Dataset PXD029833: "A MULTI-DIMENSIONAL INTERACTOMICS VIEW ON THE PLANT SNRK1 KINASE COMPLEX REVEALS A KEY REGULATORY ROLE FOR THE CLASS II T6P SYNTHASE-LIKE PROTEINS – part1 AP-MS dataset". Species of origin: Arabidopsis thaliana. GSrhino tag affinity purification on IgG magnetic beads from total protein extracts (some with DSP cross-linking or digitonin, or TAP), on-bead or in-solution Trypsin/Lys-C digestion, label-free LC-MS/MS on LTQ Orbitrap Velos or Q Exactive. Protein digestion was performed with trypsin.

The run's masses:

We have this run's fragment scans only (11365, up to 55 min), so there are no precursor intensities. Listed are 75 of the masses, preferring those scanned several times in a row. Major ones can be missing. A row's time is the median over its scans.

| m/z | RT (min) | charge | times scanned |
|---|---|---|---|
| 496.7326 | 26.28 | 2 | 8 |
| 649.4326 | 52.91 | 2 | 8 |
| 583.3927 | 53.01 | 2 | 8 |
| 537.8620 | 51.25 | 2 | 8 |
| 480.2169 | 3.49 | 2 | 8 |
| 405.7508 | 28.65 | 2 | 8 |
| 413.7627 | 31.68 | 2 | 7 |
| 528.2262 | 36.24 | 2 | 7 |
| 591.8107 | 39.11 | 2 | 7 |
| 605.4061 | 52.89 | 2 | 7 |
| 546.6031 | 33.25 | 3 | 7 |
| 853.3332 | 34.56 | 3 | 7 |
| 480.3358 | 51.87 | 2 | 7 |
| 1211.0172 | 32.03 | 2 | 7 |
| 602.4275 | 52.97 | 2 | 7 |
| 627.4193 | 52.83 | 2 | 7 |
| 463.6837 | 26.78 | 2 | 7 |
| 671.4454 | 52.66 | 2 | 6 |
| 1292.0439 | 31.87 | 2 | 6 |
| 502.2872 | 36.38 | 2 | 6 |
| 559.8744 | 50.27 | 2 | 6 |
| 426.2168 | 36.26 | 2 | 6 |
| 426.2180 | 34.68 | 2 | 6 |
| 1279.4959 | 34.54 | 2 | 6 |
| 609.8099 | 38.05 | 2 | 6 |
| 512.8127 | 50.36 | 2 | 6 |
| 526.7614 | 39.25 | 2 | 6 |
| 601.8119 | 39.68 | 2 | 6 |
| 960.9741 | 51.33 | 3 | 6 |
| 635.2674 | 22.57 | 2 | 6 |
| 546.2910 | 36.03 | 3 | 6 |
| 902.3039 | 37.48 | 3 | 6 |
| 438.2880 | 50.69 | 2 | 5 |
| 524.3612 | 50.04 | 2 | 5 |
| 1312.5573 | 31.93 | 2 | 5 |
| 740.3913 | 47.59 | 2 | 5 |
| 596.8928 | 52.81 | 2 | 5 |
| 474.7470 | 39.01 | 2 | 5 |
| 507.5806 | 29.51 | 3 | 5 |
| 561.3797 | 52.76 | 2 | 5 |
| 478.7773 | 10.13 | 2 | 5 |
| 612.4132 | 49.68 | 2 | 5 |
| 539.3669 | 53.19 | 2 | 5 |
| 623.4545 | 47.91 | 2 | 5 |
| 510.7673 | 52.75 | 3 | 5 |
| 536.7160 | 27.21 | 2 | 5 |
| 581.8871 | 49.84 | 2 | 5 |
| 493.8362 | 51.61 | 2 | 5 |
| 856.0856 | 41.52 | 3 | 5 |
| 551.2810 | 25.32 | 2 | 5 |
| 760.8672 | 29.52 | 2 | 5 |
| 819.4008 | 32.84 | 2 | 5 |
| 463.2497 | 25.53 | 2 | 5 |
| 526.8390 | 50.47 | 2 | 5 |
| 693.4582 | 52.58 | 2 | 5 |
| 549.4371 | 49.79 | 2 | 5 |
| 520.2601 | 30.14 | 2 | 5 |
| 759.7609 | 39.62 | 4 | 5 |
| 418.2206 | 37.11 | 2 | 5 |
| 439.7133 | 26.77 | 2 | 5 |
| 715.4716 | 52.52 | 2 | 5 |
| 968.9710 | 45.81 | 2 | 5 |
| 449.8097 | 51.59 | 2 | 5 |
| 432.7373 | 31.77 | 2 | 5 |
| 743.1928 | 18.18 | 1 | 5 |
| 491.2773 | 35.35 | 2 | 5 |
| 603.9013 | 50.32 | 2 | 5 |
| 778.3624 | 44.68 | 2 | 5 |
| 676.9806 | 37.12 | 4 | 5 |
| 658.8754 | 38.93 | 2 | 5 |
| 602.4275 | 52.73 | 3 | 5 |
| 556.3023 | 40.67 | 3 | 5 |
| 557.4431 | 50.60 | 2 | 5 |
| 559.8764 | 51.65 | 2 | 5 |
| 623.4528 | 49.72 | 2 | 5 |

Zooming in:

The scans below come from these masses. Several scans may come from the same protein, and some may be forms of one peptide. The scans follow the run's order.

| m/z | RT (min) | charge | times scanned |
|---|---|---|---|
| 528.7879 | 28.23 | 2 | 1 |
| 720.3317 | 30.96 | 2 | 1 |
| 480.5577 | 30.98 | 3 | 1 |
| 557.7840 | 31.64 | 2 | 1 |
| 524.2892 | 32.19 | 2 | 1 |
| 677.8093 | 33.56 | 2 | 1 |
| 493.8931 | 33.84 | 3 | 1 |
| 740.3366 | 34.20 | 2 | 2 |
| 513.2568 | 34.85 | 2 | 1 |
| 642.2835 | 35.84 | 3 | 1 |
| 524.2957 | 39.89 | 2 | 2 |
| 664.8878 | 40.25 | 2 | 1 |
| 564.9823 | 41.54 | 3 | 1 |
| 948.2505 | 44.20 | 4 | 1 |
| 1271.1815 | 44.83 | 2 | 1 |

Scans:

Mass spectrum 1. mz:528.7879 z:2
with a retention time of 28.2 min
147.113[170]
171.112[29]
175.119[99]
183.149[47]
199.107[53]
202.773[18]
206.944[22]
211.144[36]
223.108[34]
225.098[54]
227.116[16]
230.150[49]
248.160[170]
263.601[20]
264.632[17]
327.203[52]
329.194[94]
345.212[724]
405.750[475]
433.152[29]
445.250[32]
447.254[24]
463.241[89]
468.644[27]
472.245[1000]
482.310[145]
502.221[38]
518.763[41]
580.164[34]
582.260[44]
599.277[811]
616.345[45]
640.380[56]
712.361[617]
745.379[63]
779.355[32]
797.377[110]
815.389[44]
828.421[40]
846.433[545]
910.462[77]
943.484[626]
Candidates:
  IPTERDPTK - 0.99
Protein: Probable splicing factor 3A subunit 1 (At1g14650, Q8RXF1)
Fragment annotation:
* 147.113 = y1
* 171.112 = PT-CO internal
* 183.149 = a2
* 199.107 = PT internal
* 211.144 = b2
* 230.150 = y2-H2O
* 248.160 = y2
* 327.203 = y3-H2O
* 345.212 = y3
* 463.241 = y8-H2O^2
* 472.245 = y8^2
* 599.277 = PTERD internal
* 616.345 = y5
* 712.361 = b6
* 745.379 = y6
* 828.421 = y7-H2O
* 846.433 = y7
* 910.462 = b8
* 943.484 = y8

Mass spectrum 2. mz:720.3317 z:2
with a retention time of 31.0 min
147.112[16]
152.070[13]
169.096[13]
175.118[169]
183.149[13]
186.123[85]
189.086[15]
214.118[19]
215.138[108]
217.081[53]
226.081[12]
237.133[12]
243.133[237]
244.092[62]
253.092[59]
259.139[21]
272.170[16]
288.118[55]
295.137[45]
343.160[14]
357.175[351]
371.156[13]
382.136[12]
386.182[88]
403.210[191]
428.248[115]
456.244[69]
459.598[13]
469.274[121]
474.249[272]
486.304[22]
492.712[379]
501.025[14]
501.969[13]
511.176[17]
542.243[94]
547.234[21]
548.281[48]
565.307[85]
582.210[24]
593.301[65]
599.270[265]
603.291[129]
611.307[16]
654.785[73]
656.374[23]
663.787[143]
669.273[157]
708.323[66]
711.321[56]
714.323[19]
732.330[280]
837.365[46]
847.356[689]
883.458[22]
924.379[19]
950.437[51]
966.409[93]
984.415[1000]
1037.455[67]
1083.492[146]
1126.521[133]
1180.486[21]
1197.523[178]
Candidates:
  IENVHDEEAPMR - 0.99
Protein: Probable splicing factor 3A subunit 1 (At1g14650, Q8RXF1)
Fragment annotation:
* 169.096 = AP internal
* 175.118 = y1
* 186.123 = NV-CO internal
* 214.118 = NV internal
* 215.138 = a2
* 226.081 = EN-H2O internal
* 237.133 = VH internal
* 243.133 = b2
* 244.092 = EN internal
* 253.092 = HD internal
* 343.160 = ENV internal
* 357.175 = b3
* 382.136 = HDE internal
* 386.182 = y3-NH3
* 403.210 = y3
* 428.248 = a4
* 456.244 = b4
* 474.249 = y4
* 492.712 = y8^2
* 511.176 = HDEE internal
* 542.243 = y9^2
* 565.307 = a5
* 593.301 = b5
* 599.270 = y10^2
* 603.291 = y5
* 654.785 = y11-H2O^2
* 663.787 = y11^2
* 708.323 = b6
* 711.321 = parent-H2O^2
* 714.323 = y6-H2O
* 732.330 = y6
* 837.365 = b7
* 847.356 = y7
* 966.409 = b8
* 984.415 = y8
* 1037.455 = b9
* 1083.492 = y9
* 1180.486 = y10-NH3
* 1197.523 = y10

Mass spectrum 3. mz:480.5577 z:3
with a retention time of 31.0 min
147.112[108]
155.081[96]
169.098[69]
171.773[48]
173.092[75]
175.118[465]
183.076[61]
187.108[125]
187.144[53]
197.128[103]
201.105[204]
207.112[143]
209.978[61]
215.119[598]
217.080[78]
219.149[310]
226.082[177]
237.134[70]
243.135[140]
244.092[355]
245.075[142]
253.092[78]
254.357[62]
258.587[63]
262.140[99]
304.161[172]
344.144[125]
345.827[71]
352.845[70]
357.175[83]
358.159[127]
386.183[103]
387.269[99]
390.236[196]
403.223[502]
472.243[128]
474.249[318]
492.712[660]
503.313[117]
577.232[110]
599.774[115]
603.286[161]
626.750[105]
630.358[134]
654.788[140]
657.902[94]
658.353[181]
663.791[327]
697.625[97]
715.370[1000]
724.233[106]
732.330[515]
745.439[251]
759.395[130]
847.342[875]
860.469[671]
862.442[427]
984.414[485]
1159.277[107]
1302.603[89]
Same neutral mass as scan 2, in a different charge state and at about the same time. Shared peaks include that scan's b3, y1, y4, y5, y6, y8, y8^2 and y11^2.
Candidates:
  IENVHDEEAPMR - 0.99
Protein: Probable splicing factor 3A subunit 1 (At1g14650, Q8RXF1)
Fragment annotation:
* 175.118 = y1
* 243.135 = b2
* 357.175 = b3
* 358.159 = y6-NH3^2
* 386.183 = y3-NH3
* 474.249 = y4
* 492.712 = y8^2
* 603.286 = y5
* 654.788 = y11-H2O^2
* 663.791 = y11^2
* 732.330 = y6
* 984.414 = y8

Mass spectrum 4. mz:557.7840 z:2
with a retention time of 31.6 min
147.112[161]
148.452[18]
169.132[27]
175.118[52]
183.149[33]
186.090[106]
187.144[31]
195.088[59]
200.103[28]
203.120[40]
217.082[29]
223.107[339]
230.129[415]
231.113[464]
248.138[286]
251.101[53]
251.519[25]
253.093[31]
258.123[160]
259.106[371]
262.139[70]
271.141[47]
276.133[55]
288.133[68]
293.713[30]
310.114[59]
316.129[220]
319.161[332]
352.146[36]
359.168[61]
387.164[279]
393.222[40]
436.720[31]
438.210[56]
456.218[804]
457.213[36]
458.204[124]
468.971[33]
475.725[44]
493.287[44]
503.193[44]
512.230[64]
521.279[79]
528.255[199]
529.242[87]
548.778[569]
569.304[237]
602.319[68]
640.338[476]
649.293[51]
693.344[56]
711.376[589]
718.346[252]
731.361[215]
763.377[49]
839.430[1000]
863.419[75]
Candidates:
  QFGAAAIHGDK - 0.99
Protein: DEAD-box ATP-dependent RNA helicase 14 (RH14, Q8H136)
Fragment annotation:
* 147.112 = y1
* 195.088 = HG internal
* 200.103 = GAA internal
* 248.138 = a2
* 258.123 = b2-H2O
* 259.106 = b2-NH3
* 262.139 = y2
* 271.141 = GAAA internal
* 276.133 = b2
* 310.114 = HGD internal
* 316.129 = b3-NH3
* 319.161 = y3
* 387.164 = b4-NH3
* 393.222 = AAIH internal
* 438.210 = y4-H2O
* 456.218 = y4
* 457.213 = b5-H2O
* 458.204 = b5-NH3
* 475.725 = b10-H2O^2
* 528.255 = b6-H2O
* 529.242 = b6-NH3
* 548.778 = parent-H2O^2
* 569.304 = y5
* 640.338 = y6
* 711.376 = y7
* 839.430 = y9

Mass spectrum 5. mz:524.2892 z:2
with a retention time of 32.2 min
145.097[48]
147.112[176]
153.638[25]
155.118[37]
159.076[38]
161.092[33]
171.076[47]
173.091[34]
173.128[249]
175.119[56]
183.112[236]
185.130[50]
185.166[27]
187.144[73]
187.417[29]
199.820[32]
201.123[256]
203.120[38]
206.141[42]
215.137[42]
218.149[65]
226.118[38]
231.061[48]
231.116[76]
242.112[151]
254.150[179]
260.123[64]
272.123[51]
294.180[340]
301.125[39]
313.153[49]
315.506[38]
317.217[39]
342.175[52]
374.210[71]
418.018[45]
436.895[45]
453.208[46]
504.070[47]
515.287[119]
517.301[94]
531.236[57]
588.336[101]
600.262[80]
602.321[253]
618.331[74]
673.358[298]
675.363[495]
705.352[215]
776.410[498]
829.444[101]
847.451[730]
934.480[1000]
Candidates:
  ISATSAAEVAK - 0.99
Protein: Similarity to transcription regulator (Q9FK48)
Fragment annotation:
* 145.097 = AT-CO internal
* 147.112 = y1
* 159.076 = SA internal
* 173.091 = AT internal
* 173.128 = a2
* 183.112 = b2-H2O
* 201.123 = b2
* 218.149 = y2
* 242.112 = SAT-H2O internal
* 254.150 = b3-H2O
* 260.123 = SAT internal
* 272.123 = AAE internal
* 317.217 = y3
* 515.287 = parent-H2O^2
* 517.301 = y5
* 588.336 = y6
* 675.363 = y7
* 776.410 = y8
* 829.444 = y9-H2O
* 847.451 = y9
* 934.480 = y10

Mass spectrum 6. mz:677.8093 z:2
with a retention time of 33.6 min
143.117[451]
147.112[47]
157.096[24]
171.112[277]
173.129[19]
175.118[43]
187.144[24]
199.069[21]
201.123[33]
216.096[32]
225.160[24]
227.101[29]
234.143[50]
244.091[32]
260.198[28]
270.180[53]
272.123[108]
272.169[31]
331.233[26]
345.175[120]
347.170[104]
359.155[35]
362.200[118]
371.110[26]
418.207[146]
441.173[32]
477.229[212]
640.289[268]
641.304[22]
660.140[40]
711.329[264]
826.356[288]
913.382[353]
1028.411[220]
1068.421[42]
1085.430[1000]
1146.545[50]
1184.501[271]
Candidates:
  GIVGDSN(deam)AYDQSK - 0.99
Protein: AT3G21215 protein (At3g21215, Q9ASW4)
Fragment annotation:
* 143.117 = a2
* 147.112 = y1
* 157.096 = VG internal
* 171.112 = b2
* 216.096 = QS internal
* 234.143 = y2
* 244.091 = DQ internal
* 270.180 = b3
* 272.123 = VGD internal
* 345.175 = y3-NH3
* 359.155 = VGDS internal
* 362.200 = y3
* 477.229 = y4
* 640.289 = y5
* 711.329 = y6
* 826.356 = y7
* 913.382 = y8
* 1028.411 = y9
* 1085.430 = y10
* 1184.501 = y11

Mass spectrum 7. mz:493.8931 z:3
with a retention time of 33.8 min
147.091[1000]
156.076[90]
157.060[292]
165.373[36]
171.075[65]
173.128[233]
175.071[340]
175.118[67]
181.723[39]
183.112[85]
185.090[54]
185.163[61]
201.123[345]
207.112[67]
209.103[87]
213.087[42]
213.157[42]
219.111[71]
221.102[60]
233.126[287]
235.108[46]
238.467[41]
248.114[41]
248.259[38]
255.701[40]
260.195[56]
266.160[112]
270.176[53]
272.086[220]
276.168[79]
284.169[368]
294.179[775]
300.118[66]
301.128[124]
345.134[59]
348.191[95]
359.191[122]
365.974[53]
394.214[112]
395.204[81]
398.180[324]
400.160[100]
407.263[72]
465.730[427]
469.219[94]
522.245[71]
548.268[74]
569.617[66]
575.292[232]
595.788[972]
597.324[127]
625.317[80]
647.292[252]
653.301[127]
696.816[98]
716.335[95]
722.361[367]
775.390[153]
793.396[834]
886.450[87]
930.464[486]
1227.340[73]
Candidates:
  SSDPYHAFYQHK - 0.99
Protein: Probable splicing factor 3A subunit 1 (At1g14650, Q8RXF1)
Fragment annotation:
* 157.060 = b2-H2O
* 175.071 = b2
* 185.090 = DP-CO internal
* 209.103 = HA internal
* 213.087 = DP internal
* 219.111 = AF internal
* 266.160 = y2-H2O
* 272.086 = b3-H2O
* 284.169 = y2
* 300.118 = SDP internal
* 301.128 = YH internal
* 395.204 = y3-NH3
* 398.180 = PYH internal
* 465.730 = y7^2
* 469.219 = PYHA internal
* 575.292 = y4
* 595.788 = y9^2
* 653.301 = y10^2
* 696.816 = y11^2
* 722.361 = y5
* 793.396 = y6
* 930.464 = y7

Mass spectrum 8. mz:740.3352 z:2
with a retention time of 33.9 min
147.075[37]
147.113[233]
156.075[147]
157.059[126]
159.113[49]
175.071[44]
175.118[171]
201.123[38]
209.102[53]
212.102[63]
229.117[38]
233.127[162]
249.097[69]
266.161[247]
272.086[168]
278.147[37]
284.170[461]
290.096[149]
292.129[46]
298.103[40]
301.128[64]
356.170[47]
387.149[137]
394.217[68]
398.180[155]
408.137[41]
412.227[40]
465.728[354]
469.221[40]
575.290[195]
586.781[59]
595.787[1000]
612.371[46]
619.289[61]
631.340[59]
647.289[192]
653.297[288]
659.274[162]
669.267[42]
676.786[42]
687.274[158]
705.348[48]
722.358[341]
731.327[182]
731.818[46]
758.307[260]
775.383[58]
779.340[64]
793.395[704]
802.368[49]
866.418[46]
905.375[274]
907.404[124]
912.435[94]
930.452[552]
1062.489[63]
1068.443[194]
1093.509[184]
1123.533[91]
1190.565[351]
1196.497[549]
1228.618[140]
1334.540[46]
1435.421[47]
Same neutral mass as scan 7, at another charge and at about the same time. Shared peaks include scan 7's y2, y4, y5, y6, y7, y7^2, y9^2 and y10^2.
Candidates:
  SSDPYHAFYQHK - 0.99
Protein: Probable splicing factor 3A subunit 1 (At1g14650, Q8RXF1)
Fragment annotation:
* 147.075 = a2
* 147.113 = y1
* 157.059 = b2-H2O
* 175.071 = b2
* 209.102 = HA internal
* 266.161 = y2-H2O
* 272.086 = b3-H2O
* 284.170 = y2
* 290.096 = b3
* 292.129 = YQ internal
* 301.128 = YH internal
* 356.170 = HAF internal
* 387.149 = b4
* 394.217 = y3-H2O
* 398.180 = PYH internal
* 412.227 = y3
* 465.728 = y7^2
* 575.290 = y4
* 595.787 = y9^2
* 653.297 = y10^2
* 659.274 = a6
* 669.267 = b6-H2O
* 687.274 = b6
* 722.358 = y5
* 731.327 = parent-H2O^2
* 731.818 = parent-NH3^2
* 758.307 = b7
* 793.395 = y6
* 905.375 = b8
* 930.452 = y7
* 1068.443 = b9
* 1093.509 = y8
* 1190.565 = y9
* 1196.497 = b10

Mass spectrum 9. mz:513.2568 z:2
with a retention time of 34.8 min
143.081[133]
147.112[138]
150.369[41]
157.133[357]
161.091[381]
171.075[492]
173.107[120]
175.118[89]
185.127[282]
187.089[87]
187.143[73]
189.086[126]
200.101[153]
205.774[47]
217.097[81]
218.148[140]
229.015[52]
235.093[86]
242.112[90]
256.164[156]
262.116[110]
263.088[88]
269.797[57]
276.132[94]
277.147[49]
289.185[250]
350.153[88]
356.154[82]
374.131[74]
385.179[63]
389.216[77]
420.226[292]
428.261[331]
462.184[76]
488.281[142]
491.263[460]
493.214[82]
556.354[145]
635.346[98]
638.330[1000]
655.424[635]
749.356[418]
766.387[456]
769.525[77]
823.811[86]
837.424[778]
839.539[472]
Candidates:
  STAQFAMAAK - 0.99
Protein: AT3G21215 protein (At3g21215, Q9ASW4)
Fragment annotation:
* 143.081 = AA internal
* 147.112 = y1
* 161.091 = a2
* 171.075 = b2-H2O
* 189.086 = b2
* 200.101 = AQ internal
* 218.148 = y2
* 242.112 = b3-H2O
* 276.132 = QF internal
* 289.185 = y3
* 350.153 = FAM internal
* 420.226 = y4
* 491.263 = y5
* 638.330 = y6
* 749.356 = y7-NH3
* 766.387 = y7
* 837.424 = y8

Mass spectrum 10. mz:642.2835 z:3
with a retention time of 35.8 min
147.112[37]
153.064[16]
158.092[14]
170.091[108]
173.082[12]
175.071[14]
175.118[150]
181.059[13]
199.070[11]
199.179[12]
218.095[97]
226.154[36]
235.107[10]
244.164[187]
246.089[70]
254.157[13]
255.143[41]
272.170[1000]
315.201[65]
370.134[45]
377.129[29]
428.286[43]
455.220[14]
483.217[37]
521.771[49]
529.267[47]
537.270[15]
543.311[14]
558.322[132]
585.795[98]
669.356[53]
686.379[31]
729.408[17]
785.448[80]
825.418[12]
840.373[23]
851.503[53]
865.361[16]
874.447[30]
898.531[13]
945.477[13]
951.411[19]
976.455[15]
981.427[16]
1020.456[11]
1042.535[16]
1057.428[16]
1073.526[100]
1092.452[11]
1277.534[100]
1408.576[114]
Candidates: not identified

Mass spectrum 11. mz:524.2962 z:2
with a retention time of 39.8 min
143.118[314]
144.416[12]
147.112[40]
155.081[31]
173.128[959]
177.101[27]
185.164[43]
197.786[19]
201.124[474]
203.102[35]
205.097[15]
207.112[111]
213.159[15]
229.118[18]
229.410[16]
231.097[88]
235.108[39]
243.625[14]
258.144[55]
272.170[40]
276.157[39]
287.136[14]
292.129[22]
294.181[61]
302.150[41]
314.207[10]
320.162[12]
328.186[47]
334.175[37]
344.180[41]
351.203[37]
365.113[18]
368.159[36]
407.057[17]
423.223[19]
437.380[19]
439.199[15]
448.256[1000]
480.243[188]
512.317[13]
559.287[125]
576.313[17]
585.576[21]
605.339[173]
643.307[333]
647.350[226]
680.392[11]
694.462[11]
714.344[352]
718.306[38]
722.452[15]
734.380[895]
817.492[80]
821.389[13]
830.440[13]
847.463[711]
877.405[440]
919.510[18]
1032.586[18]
Candidates:
  SLLSAQPGFK - 0.99
Protein: AT3G21215 protein (At3g21215, Q9ASW4)
Fragment annotation:
* 147.112 = y1
* 155.081 = PG internal
* 173.128 = a2
* 177.101 = GF-CO internal
* 201.124 = b2
* 205.097 = GF internal
* 287.136 = SAQ internal
* 294.181 = y2
* 302.150 = PGF internal
* 314.207 = b3
* 334.175 = y3-NH3
* 351.203 = y3
* 448.256 = y4
* 559.287 = y5-NH3
* 576.313 = y5
* 647.350 = y6
* 734.380 = y7
* 830.440 = y8-NH3
* 847.463 = y8

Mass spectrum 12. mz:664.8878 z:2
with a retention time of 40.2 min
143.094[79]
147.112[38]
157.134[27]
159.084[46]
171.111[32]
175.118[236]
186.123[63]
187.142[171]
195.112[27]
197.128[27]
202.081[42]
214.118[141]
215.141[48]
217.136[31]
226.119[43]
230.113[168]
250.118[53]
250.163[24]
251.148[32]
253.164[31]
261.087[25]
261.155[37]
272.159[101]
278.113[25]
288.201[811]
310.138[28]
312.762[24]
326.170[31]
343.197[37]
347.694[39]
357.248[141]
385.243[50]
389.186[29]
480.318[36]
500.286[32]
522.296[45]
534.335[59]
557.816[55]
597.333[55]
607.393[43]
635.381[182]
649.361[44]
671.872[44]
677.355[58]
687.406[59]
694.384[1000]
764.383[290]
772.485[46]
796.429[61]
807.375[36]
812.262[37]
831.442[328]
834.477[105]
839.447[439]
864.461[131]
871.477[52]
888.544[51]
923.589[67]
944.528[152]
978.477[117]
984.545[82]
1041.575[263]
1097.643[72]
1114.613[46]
Candidates:
  TIGIIHPPPDIR - 0.99
Protein: Probable splicing factor 3A subunit 1 (At1g14650, Q8RXF1)
Fragment annotation:
* 171.111 = IG internal
* 175.118 = y1
* 187.142 = a2
* 195.112 = PP internal
* 197.128 = b2-H2O
* 215.141 = b2
* 251.148 = IH internal
* 272.159 = b3
* 288.201 = y2
* 310.138 = PPD internal
* 326.170 = PDI internal
* 347.694 = y6^2
* 357.248 = a4
* 385.243 = b4
* 480.318 = b5-H2O
* 500.286 = y4
* 557.816 = y10^2
* 597.333 = y5
* 607.393 = a6
* 635.381 = b6
* 677.355 = y6-NH3
* 694.384 = y6
* 831.442 = y7
* 944.528 = y8
* 1041.575 = b10

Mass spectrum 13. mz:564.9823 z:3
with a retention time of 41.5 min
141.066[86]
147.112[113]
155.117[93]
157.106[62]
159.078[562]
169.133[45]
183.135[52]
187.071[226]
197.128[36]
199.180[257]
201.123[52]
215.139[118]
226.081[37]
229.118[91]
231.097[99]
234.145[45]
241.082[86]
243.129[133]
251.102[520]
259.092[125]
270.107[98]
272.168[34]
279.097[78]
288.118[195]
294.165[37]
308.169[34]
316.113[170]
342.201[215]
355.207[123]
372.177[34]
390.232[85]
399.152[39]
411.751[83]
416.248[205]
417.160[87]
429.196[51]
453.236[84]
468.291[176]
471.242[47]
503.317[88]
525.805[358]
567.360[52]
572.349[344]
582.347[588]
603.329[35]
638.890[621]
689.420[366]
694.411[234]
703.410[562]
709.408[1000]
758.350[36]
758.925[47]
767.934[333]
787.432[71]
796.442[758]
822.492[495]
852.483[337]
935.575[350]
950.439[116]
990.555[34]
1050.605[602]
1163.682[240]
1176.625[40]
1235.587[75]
Candidates:
  TGEELLDLIHRPTAK - 0.99
Protein: N(6)-adenosine-methyltransferase MT-A70-like (MTA, O82486)
Fragment annotation:
* 141.066 = b2-H2O
* 147.112 = y1
* 159.078 = b2
* 187.071 = GE internal
* 201.123 = y2-NH3
* 229.118 = LD internal
* 231.097 = EE-CO internal
* 241.082 = EE-H2O internal
* 259.092 = EE internal
* 270.107 = b3-H2O
* 288.118 = b3
* 294.165 = HR internal
* 316.113 = GEE internal
* 342.201 = LLD internal
* 355.207 = y6^2
* 372.177 = EEL internal
* 399.152 = b4-H2O
* 411.751 = y7^2
* 416.248 = y4
* 417.160 = b4
* 429.196 = GEEL internal
* 468.291 = y8^2
* 471.242 = ELLD internal
* 525.805 = y9^2
* 572.349 = y5
* 582.347 = y10^2
* 638.890 = y11^2
* 694.411 = y12-H2O^2
* 703.410 = y12^2
* 709.408 = y6
* 758.350 = b7
* 758.925 = y13-H2O^2
* 767.934 = y13^2
* 787.432 = y14-H2O^2
* 796.442 = y14^2
* 822.492 = y7
* 935.575 = y8
* 1050.605 = y9
* 1163.682 = y10

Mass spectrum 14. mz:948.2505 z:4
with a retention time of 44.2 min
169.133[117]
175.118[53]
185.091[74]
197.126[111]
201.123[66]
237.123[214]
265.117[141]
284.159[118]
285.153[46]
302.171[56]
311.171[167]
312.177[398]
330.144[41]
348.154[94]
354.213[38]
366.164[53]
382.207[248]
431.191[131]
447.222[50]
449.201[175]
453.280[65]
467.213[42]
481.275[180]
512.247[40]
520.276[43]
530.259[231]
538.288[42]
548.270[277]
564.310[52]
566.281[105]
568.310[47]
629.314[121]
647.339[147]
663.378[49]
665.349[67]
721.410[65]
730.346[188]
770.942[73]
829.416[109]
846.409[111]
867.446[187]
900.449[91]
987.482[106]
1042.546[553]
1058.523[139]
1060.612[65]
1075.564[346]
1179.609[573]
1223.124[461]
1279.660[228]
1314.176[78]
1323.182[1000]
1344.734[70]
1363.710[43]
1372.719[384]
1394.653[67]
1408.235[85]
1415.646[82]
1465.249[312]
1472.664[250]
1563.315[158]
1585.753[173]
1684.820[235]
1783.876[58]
Candidates:
  TYTTVVPVNAVSLSPLLNHVVLGGGQDASAVTTTDHR - 0.99
Protein: Eukaryotic translation initiation factor 3 subunit I (TIF3I1, Q38884)
Fragment annotation:
* 169.133 = VP-CO internal
* 175.118 = y1
* 185.091 = SP internal
* 197.126 = VP internal
* 201.123 = TV internal
* 237.123 = a2
* 265.117 = b2
* 284.159 = TTV-H2O internal
* 285.153 = VNA internal
* 302.171 = TTV internal
* 311.171 = PVN internal
* 312.177 = y2
* 348.154 = b3-H2O
* 366.164 = b3
* 382.207 = PVNA internal
* 449.201 = b4-H2O
* 467.213 = b4
* 481.275 = PVNAV internal
* 538.288 = a5
* 548.270 = b5-H2O
* 566.281 = b5
* 568.310 = PVNAVS internal
* 647.339 = b6-H2O
* 665.349 = b6
* 730.346 = y6
* 829.416 = y7
* 900.449 = y8
* 987.482 = y9
* 1042.546 = y31^3
* 1058.523 = y10
* 1075.564 = y32^3
* 1179.609 = y23^2
* 1223.124 = y24^2
* 1279.660 = y25^2
* 1314.176 = y26-H2O^2
* 1323.182 = y26^2
* 1363.710 = y27-H2O^2
* 1372.719 = y27^2
* 1408.235 = y28^2
* 1415.646 = y14
* 1465.249 = y29^2
* 1472.664 = y15
* 1563.315 = y31^2
* 1585.753 = y16
* 1684.820 = y17
* 1783.876 = y18

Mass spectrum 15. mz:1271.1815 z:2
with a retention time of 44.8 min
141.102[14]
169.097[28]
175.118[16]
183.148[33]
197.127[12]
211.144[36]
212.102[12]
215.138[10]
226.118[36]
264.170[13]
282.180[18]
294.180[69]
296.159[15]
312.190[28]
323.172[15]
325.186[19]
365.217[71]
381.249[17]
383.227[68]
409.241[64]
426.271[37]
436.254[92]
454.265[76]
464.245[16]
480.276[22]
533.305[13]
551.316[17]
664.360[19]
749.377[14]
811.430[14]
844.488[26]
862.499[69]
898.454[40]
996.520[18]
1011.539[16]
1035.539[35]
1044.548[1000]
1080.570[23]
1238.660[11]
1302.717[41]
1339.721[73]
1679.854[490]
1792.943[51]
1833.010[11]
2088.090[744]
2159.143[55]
Candidates:
  APITAPPTLPQDTNLLSFSLSTTR - 0.99
Protein: Protein decapping 5 (DCP5, Q9C658)
Fragment annotation:
* 141.102 = a2
* 169.097 = b2
* 175.118 = y1
* 183.148 = PI-CO internal
* 197.127 = IT-H2O internal
* 211.144 = PI internal
* 215.138 = IT internal
* 226.118 = PQ internal
* 264.170 = b3-H2O
* 282.180 = b3
* 294.180 = PIT-H2O internal
* 296.159 = PPT internal
* 312.190 = PIT internal
* 365.217 = b4-H2O
* 383.227 = b4
* 409.241 = PPTL internal
* 426.271 = a5
* 436.254 = b5-H2O
* 454.265 = b5
* 464.245 = y4
* 480.276 = PITAP internal
* 533.305 = b6-H2O
* 551.316 = b6
* 664.360 = y6
* 811.430 = y7
* 844.488 = b9-H2O
* 862.499 = b9
* 898.454 = y8
* 1011.539 = y9
* 1035.539 = y19-H2O^2
* 1044.548 = y19^2
* 1238.660 = y11
* 1339.721 = y12
* 1679.854 = y15
* 1792.943 = y16
* 2088.090 = y19
* 2159.143 = y20

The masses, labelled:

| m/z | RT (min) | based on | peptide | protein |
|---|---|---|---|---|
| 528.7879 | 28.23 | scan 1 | IPTERDPTK | At1g14650 |
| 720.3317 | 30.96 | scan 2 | IENVHDEEAPMR | At1g14650 |
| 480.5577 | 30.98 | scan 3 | IENVHDEEAPMR | At1g14650 |
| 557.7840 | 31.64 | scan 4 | QFGAAAIHGDK | RH14 |
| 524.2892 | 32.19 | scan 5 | ISATSAAEVAK | Similarity to transcription regulator (Q9FK48) |
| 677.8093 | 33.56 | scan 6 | GIVGDSN(deam)AYDQSK | AT3G21215 protein (Q9ASW4) |
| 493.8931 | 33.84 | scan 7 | SSDPYHAFYQHK | At1g14650 |
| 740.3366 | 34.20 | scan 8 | SSDPYHAFYQHK | At1g14650 |
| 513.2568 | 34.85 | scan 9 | STAQFAMAAK | AT3G21215 protein (Q9ASW4) |
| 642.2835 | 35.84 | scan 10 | unlabelled | - |
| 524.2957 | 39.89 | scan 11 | SLLSAQPGFK | AT3G21215 protein (Q9ASW4) |
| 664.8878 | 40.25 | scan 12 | TIGIIHPPPDIR | At1g14650 |
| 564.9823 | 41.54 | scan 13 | TGEELLDLIHRPTAK | MTA |
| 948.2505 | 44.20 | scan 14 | TYTTVVPVNAVSLSPLLNHVVLGGGQDASAVTTTDHR | TIF3I1 |
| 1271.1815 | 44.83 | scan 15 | APITAPPTLPQDTNLLSFSLSTTR | DCP5 |

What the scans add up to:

- Scans 1, 2, 3, 7, 8 and 12: 4 peptides of Probable splicing factor 3A subunit 1 (At1g14650, Q8RXF1). These scans cover residues 58-69, 105-116, 379-390 and 402-410 of its 785 residues.
- Scans 6, 9 and 11: 3 peptides of AT3G21215 protein (At3g21215, Q9ASW4). These scans cover residues 104-113, 143-155 and 251-260 of its 339 residues.